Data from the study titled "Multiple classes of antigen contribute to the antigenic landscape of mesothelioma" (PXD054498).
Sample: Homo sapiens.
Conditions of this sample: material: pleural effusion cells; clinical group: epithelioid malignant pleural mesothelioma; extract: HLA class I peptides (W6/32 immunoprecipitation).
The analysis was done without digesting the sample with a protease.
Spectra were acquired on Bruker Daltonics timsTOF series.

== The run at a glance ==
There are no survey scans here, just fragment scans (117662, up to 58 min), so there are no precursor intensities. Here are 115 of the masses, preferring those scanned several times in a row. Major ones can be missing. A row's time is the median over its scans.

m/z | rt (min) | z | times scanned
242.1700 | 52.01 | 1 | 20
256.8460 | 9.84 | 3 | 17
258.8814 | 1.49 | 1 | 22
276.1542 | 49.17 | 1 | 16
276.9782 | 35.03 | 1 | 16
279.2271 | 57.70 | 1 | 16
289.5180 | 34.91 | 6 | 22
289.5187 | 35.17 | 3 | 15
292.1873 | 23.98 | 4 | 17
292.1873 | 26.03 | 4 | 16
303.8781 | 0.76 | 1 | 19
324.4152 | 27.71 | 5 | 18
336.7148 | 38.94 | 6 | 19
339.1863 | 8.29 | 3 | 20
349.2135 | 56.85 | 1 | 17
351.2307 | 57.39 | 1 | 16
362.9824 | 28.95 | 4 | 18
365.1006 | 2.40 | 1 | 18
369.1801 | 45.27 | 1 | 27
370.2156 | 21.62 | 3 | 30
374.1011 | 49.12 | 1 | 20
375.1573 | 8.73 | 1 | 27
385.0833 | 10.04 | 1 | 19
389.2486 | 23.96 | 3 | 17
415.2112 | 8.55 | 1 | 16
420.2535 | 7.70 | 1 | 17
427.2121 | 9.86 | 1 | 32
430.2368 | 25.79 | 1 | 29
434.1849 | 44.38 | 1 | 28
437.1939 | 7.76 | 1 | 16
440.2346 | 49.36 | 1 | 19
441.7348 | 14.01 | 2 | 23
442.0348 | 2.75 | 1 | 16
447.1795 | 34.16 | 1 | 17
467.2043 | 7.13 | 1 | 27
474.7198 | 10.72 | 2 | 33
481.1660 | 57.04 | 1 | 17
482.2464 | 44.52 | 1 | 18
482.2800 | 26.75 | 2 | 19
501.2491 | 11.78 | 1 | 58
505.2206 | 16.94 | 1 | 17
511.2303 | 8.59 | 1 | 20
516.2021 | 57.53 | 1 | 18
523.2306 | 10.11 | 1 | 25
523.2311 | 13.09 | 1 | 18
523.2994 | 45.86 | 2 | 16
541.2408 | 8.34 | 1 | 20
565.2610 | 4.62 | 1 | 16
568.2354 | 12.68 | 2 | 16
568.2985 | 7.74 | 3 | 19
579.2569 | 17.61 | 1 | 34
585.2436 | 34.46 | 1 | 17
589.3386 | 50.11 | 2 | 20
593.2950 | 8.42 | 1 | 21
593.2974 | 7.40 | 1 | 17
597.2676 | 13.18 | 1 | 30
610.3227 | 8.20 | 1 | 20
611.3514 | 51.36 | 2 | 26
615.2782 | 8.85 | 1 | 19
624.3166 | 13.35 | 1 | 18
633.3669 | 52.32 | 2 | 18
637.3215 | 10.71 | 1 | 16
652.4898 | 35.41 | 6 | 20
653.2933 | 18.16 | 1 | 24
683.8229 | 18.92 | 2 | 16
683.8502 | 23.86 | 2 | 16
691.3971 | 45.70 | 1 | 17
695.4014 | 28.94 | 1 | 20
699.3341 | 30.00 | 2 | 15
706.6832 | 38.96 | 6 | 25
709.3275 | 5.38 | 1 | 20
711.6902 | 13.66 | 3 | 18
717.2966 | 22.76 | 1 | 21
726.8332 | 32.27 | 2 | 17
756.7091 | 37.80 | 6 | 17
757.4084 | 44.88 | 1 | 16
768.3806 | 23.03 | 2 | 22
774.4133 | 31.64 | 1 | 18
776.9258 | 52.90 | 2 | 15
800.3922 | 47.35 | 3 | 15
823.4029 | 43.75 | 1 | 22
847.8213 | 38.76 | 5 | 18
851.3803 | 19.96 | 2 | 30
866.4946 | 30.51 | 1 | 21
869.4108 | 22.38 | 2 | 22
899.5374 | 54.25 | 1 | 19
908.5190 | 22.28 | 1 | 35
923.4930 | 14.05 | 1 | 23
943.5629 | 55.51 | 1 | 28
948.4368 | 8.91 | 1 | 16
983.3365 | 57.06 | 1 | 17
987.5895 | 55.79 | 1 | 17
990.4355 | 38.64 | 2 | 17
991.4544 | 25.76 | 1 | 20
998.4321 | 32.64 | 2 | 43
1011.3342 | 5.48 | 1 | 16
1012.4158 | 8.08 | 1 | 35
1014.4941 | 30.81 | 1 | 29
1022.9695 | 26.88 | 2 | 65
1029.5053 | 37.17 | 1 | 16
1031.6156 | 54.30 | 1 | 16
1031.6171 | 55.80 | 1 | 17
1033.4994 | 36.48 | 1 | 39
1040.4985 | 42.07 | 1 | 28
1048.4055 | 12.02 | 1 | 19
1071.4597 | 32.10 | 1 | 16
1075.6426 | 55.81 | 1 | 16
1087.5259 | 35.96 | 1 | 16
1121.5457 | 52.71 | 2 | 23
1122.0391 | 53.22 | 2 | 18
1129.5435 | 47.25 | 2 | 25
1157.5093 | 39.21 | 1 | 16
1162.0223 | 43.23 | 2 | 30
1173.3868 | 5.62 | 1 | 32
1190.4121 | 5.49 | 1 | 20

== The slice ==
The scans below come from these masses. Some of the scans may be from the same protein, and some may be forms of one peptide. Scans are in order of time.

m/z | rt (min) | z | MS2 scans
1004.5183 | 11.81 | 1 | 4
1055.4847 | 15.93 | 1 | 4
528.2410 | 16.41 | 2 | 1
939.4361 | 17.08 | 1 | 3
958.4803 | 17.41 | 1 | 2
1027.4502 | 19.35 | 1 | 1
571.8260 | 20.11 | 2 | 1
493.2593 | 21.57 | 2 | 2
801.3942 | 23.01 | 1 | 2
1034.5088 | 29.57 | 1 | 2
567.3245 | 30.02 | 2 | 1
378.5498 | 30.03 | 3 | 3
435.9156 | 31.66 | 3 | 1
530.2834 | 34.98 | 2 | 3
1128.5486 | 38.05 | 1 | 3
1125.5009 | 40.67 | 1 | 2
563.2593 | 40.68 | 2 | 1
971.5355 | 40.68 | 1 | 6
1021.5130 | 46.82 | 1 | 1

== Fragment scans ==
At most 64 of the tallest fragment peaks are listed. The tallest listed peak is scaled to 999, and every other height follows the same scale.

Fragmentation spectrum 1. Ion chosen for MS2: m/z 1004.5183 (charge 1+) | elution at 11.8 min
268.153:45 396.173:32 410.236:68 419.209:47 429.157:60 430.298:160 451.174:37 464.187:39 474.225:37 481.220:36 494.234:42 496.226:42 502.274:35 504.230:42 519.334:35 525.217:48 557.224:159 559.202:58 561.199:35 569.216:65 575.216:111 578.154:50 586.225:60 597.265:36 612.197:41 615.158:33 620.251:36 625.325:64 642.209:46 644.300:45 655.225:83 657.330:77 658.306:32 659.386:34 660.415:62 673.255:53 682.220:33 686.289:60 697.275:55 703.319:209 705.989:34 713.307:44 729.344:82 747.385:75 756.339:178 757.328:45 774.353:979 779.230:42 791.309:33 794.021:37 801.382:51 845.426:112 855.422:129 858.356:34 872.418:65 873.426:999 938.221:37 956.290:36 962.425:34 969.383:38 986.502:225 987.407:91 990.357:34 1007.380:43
Explained peaks:
430.30  y4
659.39  y6
575.22  b5
703.32  b6
774.35  b7
873.43  b8
429.16  b4-18
557.22  b5-18
686.29  b6-17
756.34  b7-18
757.33  b7-17
855.42  b8-18
845.43  a8
986.50  prec-18
Candidate sequences:
1. SEETQKAVL 0.99

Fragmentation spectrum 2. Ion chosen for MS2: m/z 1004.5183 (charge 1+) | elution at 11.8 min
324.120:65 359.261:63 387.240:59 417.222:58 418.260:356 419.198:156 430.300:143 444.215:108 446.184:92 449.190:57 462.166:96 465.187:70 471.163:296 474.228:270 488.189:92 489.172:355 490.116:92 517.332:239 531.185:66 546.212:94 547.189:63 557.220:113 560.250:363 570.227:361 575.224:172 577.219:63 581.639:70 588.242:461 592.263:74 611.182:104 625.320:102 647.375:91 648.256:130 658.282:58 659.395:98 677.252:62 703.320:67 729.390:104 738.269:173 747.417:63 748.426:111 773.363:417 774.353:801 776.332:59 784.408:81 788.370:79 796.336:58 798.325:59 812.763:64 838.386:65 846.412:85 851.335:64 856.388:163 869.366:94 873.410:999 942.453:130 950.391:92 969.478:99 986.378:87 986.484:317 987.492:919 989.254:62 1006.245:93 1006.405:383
Same precursor as scan 1 and at about the same time. Recurring here: scan 1's b5, b6, b7, b8, y4 and y6.
Explained peaks:
430.30  y4
659.40  y6
575.22  b5
703.32  b6
774.35  b7
873.41  b8
557.22  b5-18
856.39  b8-17
986.48  prec-18
987.49  prec-17
488.19  internal EETQ
Candidate sequences:
1. SEETQKAVL 0.95
Likely interfering peptide: EETEVKGTL, charge 1, m/z 1005.50; its peaks: y4 418.26, b4 489.17, y5 517.33, b5 588.24, y7 747.42, b7 773.36

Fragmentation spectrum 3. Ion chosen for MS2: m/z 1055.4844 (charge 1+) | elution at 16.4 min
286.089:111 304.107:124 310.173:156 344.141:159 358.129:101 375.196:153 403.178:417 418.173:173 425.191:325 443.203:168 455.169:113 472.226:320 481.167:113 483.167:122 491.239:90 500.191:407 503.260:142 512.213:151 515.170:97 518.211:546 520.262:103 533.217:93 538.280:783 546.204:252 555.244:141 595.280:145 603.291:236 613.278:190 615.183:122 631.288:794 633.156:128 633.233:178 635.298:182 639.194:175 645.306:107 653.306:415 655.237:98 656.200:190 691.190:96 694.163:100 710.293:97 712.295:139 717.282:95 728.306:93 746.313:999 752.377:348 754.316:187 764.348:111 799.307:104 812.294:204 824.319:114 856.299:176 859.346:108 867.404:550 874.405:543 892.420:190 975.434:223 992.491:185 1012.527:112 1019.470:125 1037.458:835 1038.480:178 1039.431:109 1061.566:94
Explained peaks:
310.17  y2
538.28  y4
653.31  y5
752.38  y6
867.40  y7
304.11  b3
403.18  b4
518.21  b5
631.29  b6
746.31  b7
874.41  b8
635.30  y5-18
500.19  b5-18
613.28  b6-18
728.31  b7-18
603.29  a6
1037.46  prec-18
344.14  internal DLD
443.20  internal DVDL
Candidate sequences:
1. TSDVDLDKY 0.99

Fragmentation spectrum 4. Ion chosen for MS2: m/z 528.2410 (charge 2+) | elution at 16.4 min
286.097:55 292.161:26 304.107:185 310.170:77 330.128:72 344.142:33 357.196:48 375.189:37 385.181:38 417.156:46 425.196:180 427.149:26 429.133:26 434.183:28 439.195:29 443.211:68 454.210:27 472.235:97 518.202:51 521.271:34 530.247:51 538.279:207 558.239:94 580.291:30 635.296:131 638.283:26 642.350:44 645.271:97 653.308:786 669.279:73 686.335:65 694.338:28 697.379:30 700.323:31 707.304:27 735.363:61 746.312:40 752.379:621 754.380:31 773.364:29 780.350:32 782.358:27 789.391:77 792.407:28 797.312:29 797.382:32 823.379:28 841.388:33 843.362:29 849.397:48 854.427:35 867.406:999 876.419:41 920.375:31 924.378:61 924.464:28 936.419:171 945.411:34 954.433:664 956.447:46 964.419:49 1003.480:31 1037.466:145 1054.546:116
Same neutral mass as scan 3, in a different charge state and at about the same time. The peaks in common include that scan's b3, b5, b7, y2, y4, y5, y6 and y7.
Explained peaks:
310.17  y2
425.20  y3
538.28  y4
653.31  y5
752.38  y6
867.41  y7
954.43  y8
304.11  b3
518.20  b5
746.31  b7
292.16  y2-18
635.30  y5-18
735.36  y6-17
849.40  y7-18
936.42  y8-18
286.10  b3-18
330.13  internal DVD
344.14  internal DLD
417.16  internal SDVD
443.21  internal DVDL
472.24  internal DLDK
Candidate sequences:
1. TSDVDLDKY 0.99

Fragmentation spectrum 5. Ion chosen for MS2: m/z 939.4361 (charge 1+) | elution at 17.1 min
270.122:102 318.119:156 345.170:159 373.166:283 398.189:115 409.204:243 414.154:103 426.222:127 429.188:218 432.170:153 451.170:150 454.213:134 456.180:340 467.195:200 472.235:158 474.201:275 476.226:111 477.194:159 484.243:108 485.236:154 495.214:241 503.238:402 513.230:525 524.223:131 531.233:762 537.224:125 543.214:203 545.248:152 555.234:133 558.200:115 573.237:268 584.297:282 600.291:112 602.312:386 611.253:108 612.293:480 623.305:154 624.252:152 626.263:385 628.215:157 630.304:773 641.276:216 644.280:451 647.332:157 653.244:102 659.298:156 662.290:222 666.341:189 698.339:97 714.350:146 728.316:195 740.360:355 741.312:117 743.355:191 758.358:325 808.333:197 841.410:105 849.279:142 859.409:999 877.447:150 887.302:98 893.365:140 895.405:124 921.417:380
Explained peaks:
409.20  y3
666.34  y6
432.17  b5
531.23  b6
630.30  b7
758.36  b8
414.15  b5-18
513.23  b6-18
612.29  b7-18
740.36  b8-18
503.24  a6
602.31  a7
921.42  prec-18
373.17  internal DTGV
Candidate sequences:
1. GTDTGVVQY 0.99

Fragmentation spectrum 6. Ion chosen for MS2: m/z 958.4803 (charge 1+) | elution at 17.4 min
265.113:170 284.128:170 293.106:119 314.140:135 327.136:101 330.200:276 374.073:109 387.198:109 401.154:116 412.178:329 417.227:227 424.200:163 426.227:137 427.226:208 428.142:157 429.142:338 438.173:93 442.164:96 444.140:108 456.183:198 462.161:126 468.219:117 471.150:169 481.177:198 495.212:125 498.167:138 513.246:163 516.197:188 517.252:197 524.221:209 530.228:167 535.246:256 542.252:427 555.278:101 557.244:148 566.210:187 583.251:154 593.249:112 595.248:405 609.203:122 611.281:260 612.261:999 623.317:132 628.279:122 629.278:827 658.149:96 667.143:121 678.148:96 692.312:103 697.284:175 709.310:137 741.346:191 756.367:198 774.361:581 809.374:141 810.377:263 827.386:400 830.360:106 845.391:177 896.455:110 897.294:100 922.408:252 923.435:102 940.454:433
Explained peaks:
330.20  y3
417.23  y4
774.36  y7
845.39  y8
427.23  b4
542.25  b5
629.28  b6
827.39  b8
628.28  y6-18
611.28  b6-18
612.26  b6-17
709.31  b7-17
809.37  b8-18
940.45  prec-18
314.14  internal AQN
Candidate sequences:
1. IAQNDSPTL 0.99

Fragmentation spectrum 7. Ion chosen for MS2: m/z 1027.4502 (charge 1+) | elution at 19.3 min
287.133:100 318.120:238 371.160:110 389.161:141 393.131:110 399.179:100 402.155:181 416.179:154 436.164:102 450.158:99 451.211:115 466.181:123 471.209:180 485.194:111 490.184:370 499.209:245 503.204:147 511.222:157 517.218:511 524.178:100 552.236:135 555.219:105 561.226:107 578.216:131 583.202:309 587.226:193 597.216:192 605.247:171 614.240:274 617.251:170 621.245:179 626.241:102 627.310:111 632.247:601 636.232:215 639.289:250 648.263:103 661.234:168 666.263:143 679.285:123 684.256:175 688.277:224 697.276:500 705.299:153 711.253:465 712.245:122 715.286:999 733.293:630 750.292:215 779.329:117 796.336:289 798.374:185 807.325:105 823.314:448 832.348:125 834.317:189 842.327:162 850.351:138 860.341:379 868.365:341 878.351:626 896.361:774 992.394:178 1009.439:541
Explained peaks:
511.22  y4
639.29  y5
318.12  b3
389.16  b4
517.22  b5
632.25  b6
733.29  b7
896.36  b8
779.33  y7-18
371.16  b4-18
499.21  b5-18
614.24  b6-18
715.29  b7-18
878.35  b8-18
705.30  a7
868.37  a8
1009.44  prec-18
287.13  internal SAQ
402.16  internal SAQD
Candidate sequences:
1. TESAQDTYL 0.99

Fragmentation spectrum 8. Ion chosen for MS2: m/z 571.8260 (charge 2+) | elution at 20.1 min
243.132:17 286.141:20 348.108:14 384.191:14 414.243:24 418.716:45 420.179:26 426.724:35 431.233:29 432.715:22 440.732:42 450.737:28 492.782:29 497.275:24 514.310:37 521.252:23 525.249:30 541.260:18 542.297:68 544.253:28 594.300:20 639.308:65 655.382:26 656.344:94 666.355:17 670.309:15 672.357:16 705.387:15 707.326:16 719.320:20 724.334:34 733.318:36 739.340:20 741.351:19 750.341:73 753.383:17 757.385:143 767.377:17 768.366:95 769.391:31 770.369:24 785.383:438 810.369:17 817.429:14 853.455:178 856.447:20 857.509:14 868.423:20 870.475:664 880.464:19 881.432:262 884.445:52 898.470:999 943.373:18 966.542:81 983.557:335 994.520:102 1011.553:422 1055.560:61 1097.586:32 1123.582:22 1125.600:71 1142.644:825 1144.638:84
Explained peaks:
857.51  y7
414.24  b3
542.30  b4
656.34  b5
785.38  b6
898.47  b7
1011.55  b8
639.31  b5-17
767.38  b6-18
768.37  b6-17
384.19  b6-18^2
880.46  b7-18
881.43  b7-17
440.73  b7-18^2
994.52  b8-17
497.28  b8-18^2
514.31  a4
757.39  a6
870.48  a7
983.56  a8
1142.64  prec
243.13  internal EI
Candidate sequences:
1. REKQNEIIL 0.99

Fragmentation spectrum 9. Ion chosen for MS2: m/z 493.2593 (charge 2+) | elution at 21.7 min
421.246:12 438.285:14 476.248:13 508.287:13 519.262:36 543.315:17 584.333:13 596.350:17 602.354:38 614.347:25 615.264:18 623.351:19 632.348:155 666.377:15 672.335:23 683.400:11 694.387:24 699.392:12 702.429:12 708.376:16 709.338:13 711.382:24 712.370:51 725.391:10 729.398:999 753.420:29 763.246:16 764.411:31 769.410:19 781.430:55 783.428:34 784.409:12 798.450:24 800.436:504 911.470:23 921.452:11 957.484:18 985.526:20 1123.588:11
Explained peaks:
519.26  y4
632.35  y5
729.40  y6
800.44  y7
623.35  b6
694.39  b7
781.43  b8
614.35  y5-18
711.38  y6-18
712.37  y6-17
911.47  y8-17
764.41  b8-17
753.42  a8
985.53  prec
438.29  internal APLR
Candidate sequences:
1. GQAPLRASW 0.99

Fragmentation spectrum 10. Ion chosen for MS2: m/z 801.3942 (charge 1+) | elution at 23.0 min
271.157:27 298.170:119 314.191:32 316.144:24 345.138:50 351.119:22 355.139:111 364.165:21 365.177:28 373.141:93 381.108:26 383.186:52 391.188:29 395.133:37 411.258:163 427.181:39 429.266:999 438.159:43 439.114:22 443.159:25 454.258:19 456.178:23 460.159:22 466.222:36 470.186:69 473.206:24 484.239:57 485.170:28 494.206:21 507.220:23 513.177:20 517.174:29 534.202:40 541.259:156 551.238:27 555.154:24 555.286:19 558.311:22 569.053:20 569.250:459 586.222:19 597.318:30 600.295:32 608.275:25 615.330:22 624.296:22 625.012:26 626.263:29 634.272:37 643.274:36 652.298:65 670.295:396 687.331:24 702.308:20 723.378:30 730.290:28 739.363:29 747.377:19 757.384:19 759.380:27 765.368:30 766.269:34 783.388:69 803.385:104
Explained peaks:
429.27  y4
558.31  y5
615.33  y6
373.14  b4
470.19  b5
569.25  b6
670.30  b7
411.26  y4-18
597.32  y6-18
551.24  b6-18
652.30  b7-18
345.14  a4
541.26  a6
783.39  prec-18
298.17  internal PVT
383.19  internal GEPV
Candidate sequences:
1. GEGEPVTL 0.99

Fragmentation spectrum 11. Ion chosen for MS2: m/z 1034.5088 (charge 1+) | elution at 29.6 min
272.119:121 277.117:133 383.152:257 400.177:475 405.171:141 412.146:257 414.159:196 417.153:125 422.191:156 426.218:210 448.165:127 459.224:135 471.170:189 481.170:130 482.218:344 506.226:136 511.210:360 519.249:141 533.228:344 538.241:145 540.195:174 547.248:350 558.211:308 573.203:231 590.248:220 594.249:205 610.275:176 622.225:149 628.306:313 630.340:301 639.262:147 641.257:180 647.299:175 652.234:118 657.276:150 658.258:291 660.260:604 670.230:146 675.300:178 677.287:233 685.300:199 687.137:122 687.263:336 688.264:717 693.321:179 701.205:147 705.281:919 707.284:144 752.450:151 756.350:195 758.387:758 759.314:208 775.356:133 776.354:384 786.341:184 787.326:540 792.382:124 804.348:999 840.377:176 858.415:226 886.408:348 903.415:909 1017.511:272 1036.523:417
Explained peaks:
630.34  y6
758.39  y7
277.12  b2
405.17  b3
533.23  b4
590.25  b5
705.28  b6
804.35  b7
903.42  b8
687.26  b6-18
688.26  b6-17
786.34  b7-18
787.33  b7-17
886.41  b8-17
677.29  a6
776.35  a7
272.12  internal GDV
400.18  internal QGDV
Candidate sequences:
1. FEQQGDVVL 0.99

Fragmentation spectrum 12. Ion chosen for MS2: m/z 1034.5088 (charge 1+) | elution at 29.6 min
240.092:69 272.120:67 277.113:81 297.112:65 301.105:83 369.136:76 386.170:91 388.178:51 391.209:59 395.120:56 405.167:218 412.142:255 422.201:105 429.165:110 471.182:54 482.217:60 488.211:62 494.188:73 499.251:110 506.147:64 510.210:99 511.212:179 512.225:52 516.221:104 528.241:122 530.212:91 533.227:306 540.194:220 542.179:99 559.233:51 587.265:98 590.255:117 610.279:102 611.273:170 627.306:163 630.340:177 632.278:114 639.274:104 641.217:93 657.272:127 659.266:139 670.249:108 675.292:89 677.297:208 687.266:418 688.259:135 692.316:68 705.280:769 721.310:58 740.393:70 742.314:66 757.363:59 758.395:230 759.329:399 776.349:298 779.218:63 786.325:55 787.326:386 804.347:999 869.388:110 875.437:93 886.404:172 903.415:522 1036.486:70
Same precursor as scan 11 and at about the same time. The peaks in common include scan 11's b3, b4, b5, b6, b7, b8, y6 and y7.
Explained peaks:
630.34  y6
758.40  y7
277.11  b2
405.17  b3
533.23  b4
590.26  b5
705.28  b6
804.35  b7
903.42  b8
740.39  y7-18
687.27  b6-18
688.26  b6-17
786.33  b7-18
787.33  b7-17
886.40  b8-17
776.35  a7
272.12  internal GDV
386.17  internal EQQ
429.17  internal QQGD
Candidate sequences:
1. FEQQGDVVL 0.99

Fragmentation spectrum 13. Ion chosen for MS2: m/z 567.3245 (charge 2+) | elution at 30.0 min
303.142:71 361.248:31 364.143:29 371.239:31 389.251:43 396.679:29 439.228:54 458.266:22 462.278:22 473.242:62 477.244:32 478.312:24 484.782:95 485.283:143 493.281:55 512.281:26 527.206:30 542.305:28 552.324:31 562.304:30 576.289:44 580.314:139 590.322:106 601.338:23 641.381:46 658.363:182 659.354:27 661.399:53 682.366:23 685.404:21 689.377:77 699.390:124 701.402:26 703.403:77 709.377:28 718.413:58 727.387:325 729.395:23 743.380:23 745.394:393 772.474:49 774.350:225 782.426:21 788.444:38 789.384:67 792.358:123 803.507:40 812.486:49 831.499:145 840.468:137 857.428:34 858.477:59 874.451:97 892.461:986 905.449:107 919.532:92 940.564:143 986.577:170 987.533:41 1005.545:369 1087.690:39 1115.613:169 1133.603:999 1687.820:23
Explained peaks:
303.14  y2
473.24  y4
601.34  y5
658.36  y6
745.39  y7
892.46  y8
1005.55  y9
389.25  b3
661.40  b6
718.41  b7
831.50  b8
484.78  b9^2
727.39  y7-18
874.45  y8-18
987.53  y9-18
371.24  b3-18
458.27  b4-18
701.40  b7-17
803.51  a8
Candidate sequences:
1. KLFSGKGLHF 0.99
Likely interfering peptide: SEFYKHIVL, charge 2, m/z 568.31; its peaks: b3 364.14, b4 527.21, y6 772.47, b6 792.36, b7 905.45, y7 919.53

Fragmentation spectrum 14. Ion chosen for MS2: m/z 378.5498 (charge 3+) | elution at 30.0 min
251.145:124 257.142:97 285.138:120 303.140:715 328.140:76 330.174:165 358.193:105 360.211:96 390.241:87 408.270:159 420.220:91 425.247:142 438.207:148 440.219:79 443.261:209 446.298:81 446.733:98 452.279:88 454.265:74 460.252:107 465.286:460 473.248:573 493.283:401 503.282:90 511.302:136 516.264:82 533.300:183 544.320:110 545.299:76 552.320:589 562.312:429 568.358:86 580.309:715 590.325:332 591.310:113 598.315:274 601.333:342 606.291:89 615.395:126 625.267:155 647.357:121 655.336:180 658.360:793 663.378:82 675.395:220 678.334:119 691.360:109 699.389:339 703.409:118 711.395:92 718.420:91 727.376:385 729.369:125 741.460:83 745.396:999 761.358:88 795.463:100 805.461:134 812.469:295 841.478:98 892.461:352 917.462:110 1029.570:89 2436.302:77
The same neutral mass as scan 13, at another charge and at about the same time. The peaks in common include scan 13's b7, y2, y4, y5, y6, y7 and y8.
Explained peaks:
303.14  y2
473.25  y4
601.33  y5
658.36  y6
745.40  y7
892.46  y8
446.73  y8^2
503.28  y9^2
533.30  b5
718.42  b7
727.38  y7-18
330.17  internal SGKG
420.22  internal FSGK
Candidate sequences:
1. KLFSGKGLHF 0.99

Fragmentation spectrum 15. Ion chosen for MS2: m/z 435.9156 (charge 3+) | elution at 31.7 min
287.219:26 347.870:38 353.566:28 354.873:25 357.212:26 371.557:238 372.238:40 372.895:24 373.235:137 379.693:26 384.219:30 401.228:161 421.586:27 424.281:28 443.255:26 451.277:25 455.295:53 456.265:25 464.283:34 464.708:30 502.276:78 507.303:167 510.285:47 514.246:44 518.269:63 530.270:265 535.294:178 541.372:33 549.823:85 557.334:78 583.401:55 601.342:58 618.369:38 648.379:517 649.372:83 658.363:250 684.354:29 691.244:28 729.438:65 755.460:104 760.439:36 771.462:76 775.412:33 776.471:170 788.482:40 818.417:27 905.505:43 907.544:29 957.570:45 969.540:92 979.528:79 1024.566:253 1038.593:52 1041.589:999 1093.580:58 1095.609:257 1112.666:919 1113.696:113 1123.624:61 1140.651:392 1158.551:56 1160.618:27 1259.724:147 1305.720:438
Explained peaks:
535.29  y4
648.38  y5
776.47  y6
905.51  y7
401.23  b3
530.27  b4
658.36  b5
771.46  b6
464.28  b7^2
1041.59  b8
1140.65  b9
518.27  y4-17
1024.57  b8-17
1123.62  b9-17
373.24  a3
502.28  a4
1112.67  a9
1305.72  prec
649.37  y5 isotope
Candidate sequences:
1. RIMEKIRNVF 0.99

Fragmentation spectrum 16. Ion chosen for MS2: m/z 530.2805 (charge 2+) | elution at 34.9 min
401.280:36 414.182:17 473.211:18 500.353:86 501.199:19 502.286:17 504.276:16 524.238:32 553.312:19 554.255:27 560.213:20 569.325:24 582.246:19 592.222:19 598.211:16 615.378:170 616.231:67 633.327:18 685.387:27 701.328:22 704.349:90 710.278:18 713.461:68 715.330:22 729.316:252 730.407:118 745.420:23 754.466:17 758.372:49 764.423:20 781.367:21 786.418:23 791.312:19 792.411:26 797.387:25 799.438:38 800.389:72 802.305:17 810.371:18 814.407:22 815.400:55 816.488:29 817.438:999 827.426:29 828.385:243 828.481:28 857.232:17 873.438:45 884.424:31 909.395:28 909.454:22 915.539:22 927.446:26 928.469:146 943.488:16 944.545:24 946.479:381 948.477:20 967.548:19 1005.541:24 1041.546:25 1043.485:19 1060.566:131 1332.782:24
Explained peaks:
500.35  y4
615.38  y5
730.41  y6
817.44  y7
946.48  y8
560.21  b5
928.47  b8
Candidate sequences:
1. LESDDVLRL 0.99

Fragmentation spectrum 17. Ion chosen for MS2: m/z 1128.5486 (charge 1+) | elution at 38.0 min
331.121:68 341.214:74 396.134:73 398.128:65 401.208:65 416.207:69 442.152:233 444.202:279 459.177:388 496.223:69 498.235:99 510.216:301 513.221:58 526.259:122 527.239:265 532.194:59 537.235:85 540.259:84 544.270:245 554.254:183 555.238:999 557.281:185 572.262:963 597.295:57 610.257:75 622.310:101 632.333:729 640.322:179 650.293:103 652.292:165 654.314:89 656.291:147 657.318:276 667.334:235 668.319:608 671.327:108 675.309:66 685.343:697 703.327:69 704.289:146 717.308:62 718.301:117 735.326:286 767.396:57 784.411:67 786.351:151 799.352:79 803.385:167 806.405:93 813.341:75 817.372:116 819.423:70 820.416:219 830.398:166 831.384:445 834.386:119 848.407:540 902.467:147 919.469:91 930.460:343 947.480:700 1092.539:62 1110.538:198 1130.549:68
Explained peaks:
444.20  y3
557.28  y4
784.41  y6
459.18  b4
572.26  b5
685.34  b6
848.41  b7
947.48  b8
767.40  y6-17
442.15  b4-17
554.25  b5-18
555.24  b5-17
667.33  b6-18
668.32  b6-17
830.40  b7-18
831.38  b7-17
930.46  b8-17
544.27  a5
820.42  a7
919.47  a8
1110.54  prec-18
331.12  internal TDN
341.21  internal NII
Candidate sequences:
1. QTDNIIYVY 0.99

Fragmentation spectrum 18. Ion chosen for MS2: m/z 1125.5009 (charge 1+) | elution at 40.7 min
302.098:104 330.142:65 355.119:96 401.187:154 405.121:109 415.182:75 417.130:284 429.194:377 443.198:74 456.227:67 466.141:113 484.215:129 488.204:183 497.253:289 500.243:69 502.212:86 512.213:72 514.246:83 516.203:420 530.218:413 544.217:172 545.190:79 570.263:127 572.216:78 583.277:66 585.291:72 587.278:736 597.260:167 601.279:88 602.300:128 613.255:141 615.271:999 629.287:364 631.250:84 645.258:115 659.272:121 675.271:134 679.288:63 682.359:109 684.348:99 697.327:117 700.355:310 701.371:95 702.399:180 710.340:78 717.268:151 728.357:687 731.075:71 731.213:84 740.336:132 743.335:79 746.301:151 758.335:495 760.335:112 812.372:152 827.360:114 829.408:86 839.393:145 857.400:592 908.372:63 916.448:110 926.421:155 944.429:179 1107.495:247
Explained peaks:
697.33  y5
429.19  b4
615.27  b5
728.36  b6
857.40  b7
944.43  b8
597.26  b5-18
710.34  b6-18
839.39  b7-18
926.42  b8-18
587.28  a5
700.36  a6
829.41  a7
916.45  a8
1107.50  prec-18
516.20  internal VDDW
530.22  internal DDWI
Candidate sequences:
1. VVDDWIESY 0.99

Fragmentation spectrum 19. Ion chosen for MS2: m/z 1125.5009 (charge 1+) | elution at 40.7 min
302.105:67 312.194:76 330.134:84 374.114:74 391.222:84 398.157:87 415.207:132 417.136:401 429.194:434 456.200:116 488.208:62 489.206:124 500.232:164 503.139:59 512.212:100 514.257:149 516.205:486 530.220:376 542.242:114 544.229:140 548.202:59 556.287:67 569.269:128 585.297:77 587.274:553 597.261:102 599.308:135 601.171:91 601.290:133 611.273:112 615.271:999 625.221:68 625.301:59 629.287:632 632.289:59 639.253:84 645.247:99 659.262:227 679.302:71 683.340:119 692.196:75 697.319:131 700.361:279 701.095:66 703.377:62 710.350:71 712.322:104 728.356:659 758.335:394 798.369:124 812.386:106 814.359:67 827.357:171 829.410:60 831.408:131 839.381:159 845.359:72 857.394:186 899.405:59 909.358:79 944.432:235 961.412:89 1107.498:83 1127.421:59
Same precursor as scan 18 and at about the same time. Recurring here: that scan's b4, b5, b6, b7, b8 and y5.
Explained peaks:
398.16  y3
697.32  y5
429.19  b4
615.27  b5
728.36  b6
857.39  b7
944.43  b8
679.30  y5-18
909.36  y7-18
597.26  b5-18
710.35  b6-18
839.38  b7-18
587.27  a5
700.36  a6
829.41  a7
1107.50  prec-18
417.14  internal DDW
516.21  internal VDDW
530.22  internal DDWI
544.23  internal DWIE
Candidate sequences:
1. VVDDWIESY 0.99

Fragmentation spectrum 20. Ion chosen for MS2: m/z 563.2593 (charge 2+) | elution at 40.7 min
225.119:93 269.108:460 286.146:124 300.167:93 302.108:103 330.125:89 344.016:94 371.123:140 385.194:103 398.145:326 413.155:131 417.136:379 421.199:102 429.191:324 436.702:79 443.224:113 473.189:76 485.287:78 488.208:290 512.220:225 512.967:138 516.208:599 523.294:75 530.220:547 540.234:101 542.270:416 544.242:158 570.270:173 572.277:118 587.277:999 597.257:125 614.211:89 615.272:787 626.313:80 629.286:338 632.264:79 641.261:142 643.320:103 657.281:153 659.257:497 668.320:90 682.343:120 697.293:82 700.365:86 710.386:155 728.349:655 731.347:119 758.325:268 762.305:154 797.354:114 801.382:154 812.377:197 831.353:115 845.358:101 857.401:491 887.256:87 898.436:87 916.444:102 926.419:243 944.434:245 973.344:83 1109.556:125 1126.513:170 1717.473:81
The same neutral mass as scan 18, at another charge and at about the same time. Recurring here: scan 18's b4, b5, b6, b7 and b8.
Explained peaks:
269.11  y2
398.15  y3
697.29  y5
812.38  y6
429.19  b4
615.27  b5
728.35  b6
857.40  b7
944.43  b8
597.26  b5-18
926.42  b8-18
587.28  a5
700.37  a6
330.13  internal VDD
417.14  internal DDW
516.21  internal VDDW
530.22  internal DDWI
Candidate sequences:
1. VVDDWIESY 0.99

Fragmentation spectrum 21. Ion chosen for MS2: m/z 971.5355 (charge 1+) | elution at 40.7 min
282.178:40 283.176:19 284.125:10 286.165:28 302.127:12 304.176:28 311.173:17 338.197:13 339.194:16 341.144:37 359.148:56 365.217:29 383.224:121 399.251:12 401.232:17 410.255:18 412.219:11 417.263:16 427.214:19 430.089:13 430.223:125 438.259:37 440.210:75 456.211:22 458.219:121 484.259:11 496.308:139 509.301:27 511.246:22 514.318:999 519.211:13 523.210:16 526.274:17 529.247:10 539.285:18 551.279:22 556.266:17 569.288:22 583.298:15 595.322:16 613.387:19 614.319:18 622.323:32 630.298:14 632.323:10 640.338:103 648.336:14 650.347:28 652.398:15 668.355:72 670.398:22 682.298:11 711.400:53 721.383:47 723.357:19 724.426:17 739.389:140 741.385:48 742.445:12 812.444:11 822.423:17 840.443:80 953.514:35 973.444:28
Explained peaks:
304.18  y3
417.26  y4
514.32  y5
613.39  y6
670.40  y7
302.13  b3
359.15  b4
458.22  b5
668.36  b7
739.39  b8
840.44  b9
399.25  y4-18
496.31  y5-18
652.40  y7-18
440.21  b5-18
650.35  b7-18
721.38  b8-18
822.42  b9-18
430.22  a5
711.40  a8
812.44  a9
953.51  prec-18
282.18  internal PLA
383.22  internal PLAT
Candidate sequences:
1. TEAGVPLATL 0.99

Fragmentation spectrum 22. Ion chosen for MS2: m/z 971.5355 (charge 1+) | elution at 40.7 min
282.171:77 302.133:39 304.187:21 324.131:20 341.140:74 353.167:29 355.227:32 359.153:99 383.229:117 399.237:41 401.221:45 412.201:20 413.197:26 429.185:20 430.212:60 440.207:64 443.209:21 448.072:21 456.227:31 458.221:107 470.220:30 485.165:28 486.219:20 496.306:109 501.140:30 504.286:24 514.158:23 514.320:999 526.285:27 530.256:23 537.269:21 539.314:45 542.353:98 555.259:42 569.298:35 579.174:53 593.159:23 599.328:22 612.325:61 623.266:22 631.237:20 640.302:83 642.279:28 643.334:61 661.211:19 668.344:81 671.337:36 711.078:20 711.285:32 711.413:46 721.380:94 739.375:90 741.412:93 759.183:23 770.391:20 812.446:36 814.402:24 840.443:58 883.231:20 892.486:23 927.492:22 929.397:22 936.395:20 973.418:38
Same precursor as scan 21 and at about the same time. Shared peaks include that scan's b3, b4, b5, b7, b8, b9 and y5.
Explained peaks:
304.19  y3
514.32  y5
302.13  b3
359.15  b4
458.22  b5
555.26  b6
668.34  b7
739.38  b8
840.44  b9
496.31  y5-18
440.21  b5-18
537.27  b6-18
721.38  b8-18
812.45  a9
383.23  internal PLAT
Candidate sequences:
1. TEAGVPLATL 0.99

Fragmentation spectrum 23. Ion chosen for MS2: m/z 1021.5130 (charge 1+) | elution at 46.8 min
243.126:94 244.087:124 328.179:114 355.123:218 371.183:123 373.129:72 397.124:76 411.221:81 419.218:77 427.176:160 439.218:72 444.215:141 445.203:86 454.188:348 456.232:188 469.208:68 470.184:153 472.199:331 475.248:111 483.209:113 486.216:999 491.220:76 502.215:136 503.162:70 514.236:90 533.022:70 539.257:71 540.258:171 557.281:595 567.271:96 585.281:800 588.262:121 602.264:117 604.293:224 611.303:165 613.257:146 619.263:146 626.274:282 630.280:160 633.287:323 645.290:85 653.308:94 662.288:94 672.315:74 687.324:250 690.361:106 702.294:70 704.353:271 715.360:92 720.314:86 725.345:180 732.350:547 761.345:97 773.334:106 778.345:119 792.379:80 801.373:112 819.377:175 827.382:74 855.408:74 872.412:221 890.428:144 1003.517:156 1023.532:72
Explained peaks:
243.13  b2
371.18  b3
486.22  b4
585.28  b5
732.35  b6
819.38  b7
890.43  b8
419.22  y4-18
567.27  b5-18
801.37  b7-18
872.41  b8-18
557.28  a5
704.35  a6
1003.52  prec-18
355.12  internal EQD-18
373.13  internal EQD
472.20  internal EQDV
Candidate sequences:
1. LEQDVFSAL 0.99

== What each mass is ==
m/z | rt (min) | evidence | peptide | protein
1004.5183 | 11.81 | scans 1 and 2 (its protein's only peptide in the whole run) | SEETQKAVL | ERO1A (rests on one peptide)
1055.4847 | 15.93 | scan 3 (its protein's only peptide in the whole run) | TSDVDLDKY | SPSB3 (rests on one peptide)
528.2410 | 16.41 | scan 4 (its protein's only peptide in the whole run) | TSDVDLDKY | SPSB3 (rests on one peptide)
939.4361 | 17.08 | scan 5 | GTDTGVVQY | WDR19
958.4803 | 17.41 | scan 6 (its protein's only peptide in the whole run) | IAQNDSPTL | TAOK3 (rests on one peptide)
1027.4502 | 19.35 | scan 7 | TESAQDTYL | DLGAP4
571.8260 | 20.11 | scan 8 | REKQNEIIL | SLFN5
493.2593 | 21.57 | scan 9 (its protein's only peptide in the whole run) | GQAPLRASW | ARL11 (rests on one peptide)
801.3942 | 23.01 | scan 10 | GEGEPVTL | STAG1
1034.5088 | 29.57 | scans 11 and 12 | FEQQGDVVL | ZBTB6
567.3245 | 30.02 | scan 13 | KLFSGKGLHF | TMEM131L
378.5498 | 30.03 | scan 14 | KLFSGKGLHF | TMEM131L
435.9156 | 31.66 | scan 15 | RIMEKIRNVF | SLFN5
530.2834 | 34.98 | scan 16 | LESDDVLRL | TMEM131L
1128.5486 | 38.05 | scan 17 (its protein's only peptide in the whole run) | QTDNIIYVY | IFT172 (rests on one peptide)
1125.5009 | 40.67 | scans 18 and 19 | VVDDWIESY | STAG1 (or a close relative)
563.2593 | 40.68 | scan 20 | VVDDWIESY | STAG1 (or a close relative)
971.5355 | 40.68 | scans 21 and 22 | TEAGVPLATL | SLFN5
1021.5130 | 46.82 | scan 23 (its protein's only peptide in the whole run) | LEQDVFSAL | GMPPA (rests on one peptide)

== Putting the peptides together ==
- Scans 8, 15, 21 and 22: 3 peptides of Schlafen family member 5 (SLFN5, Q08AF3). These scans cover residues 36-44, 104-113 and 590-599 of its 891 residues.
- Scans 10, 18, 19 and 20: 2 peptides of Cohesin subunit SA-1 (STAG1, Q8WVM7). These scans cover residues 80-87 and 101-109 of its 1258 residues. 1 of the peptides could also come from a close relative.
- Scans 13, 14 and 16: 2 peptides of Transmembrane protein 131-like (TMEM131L, A2VDJ0). These scans cover residues 84-93 and 250-258 of its 1609 residues.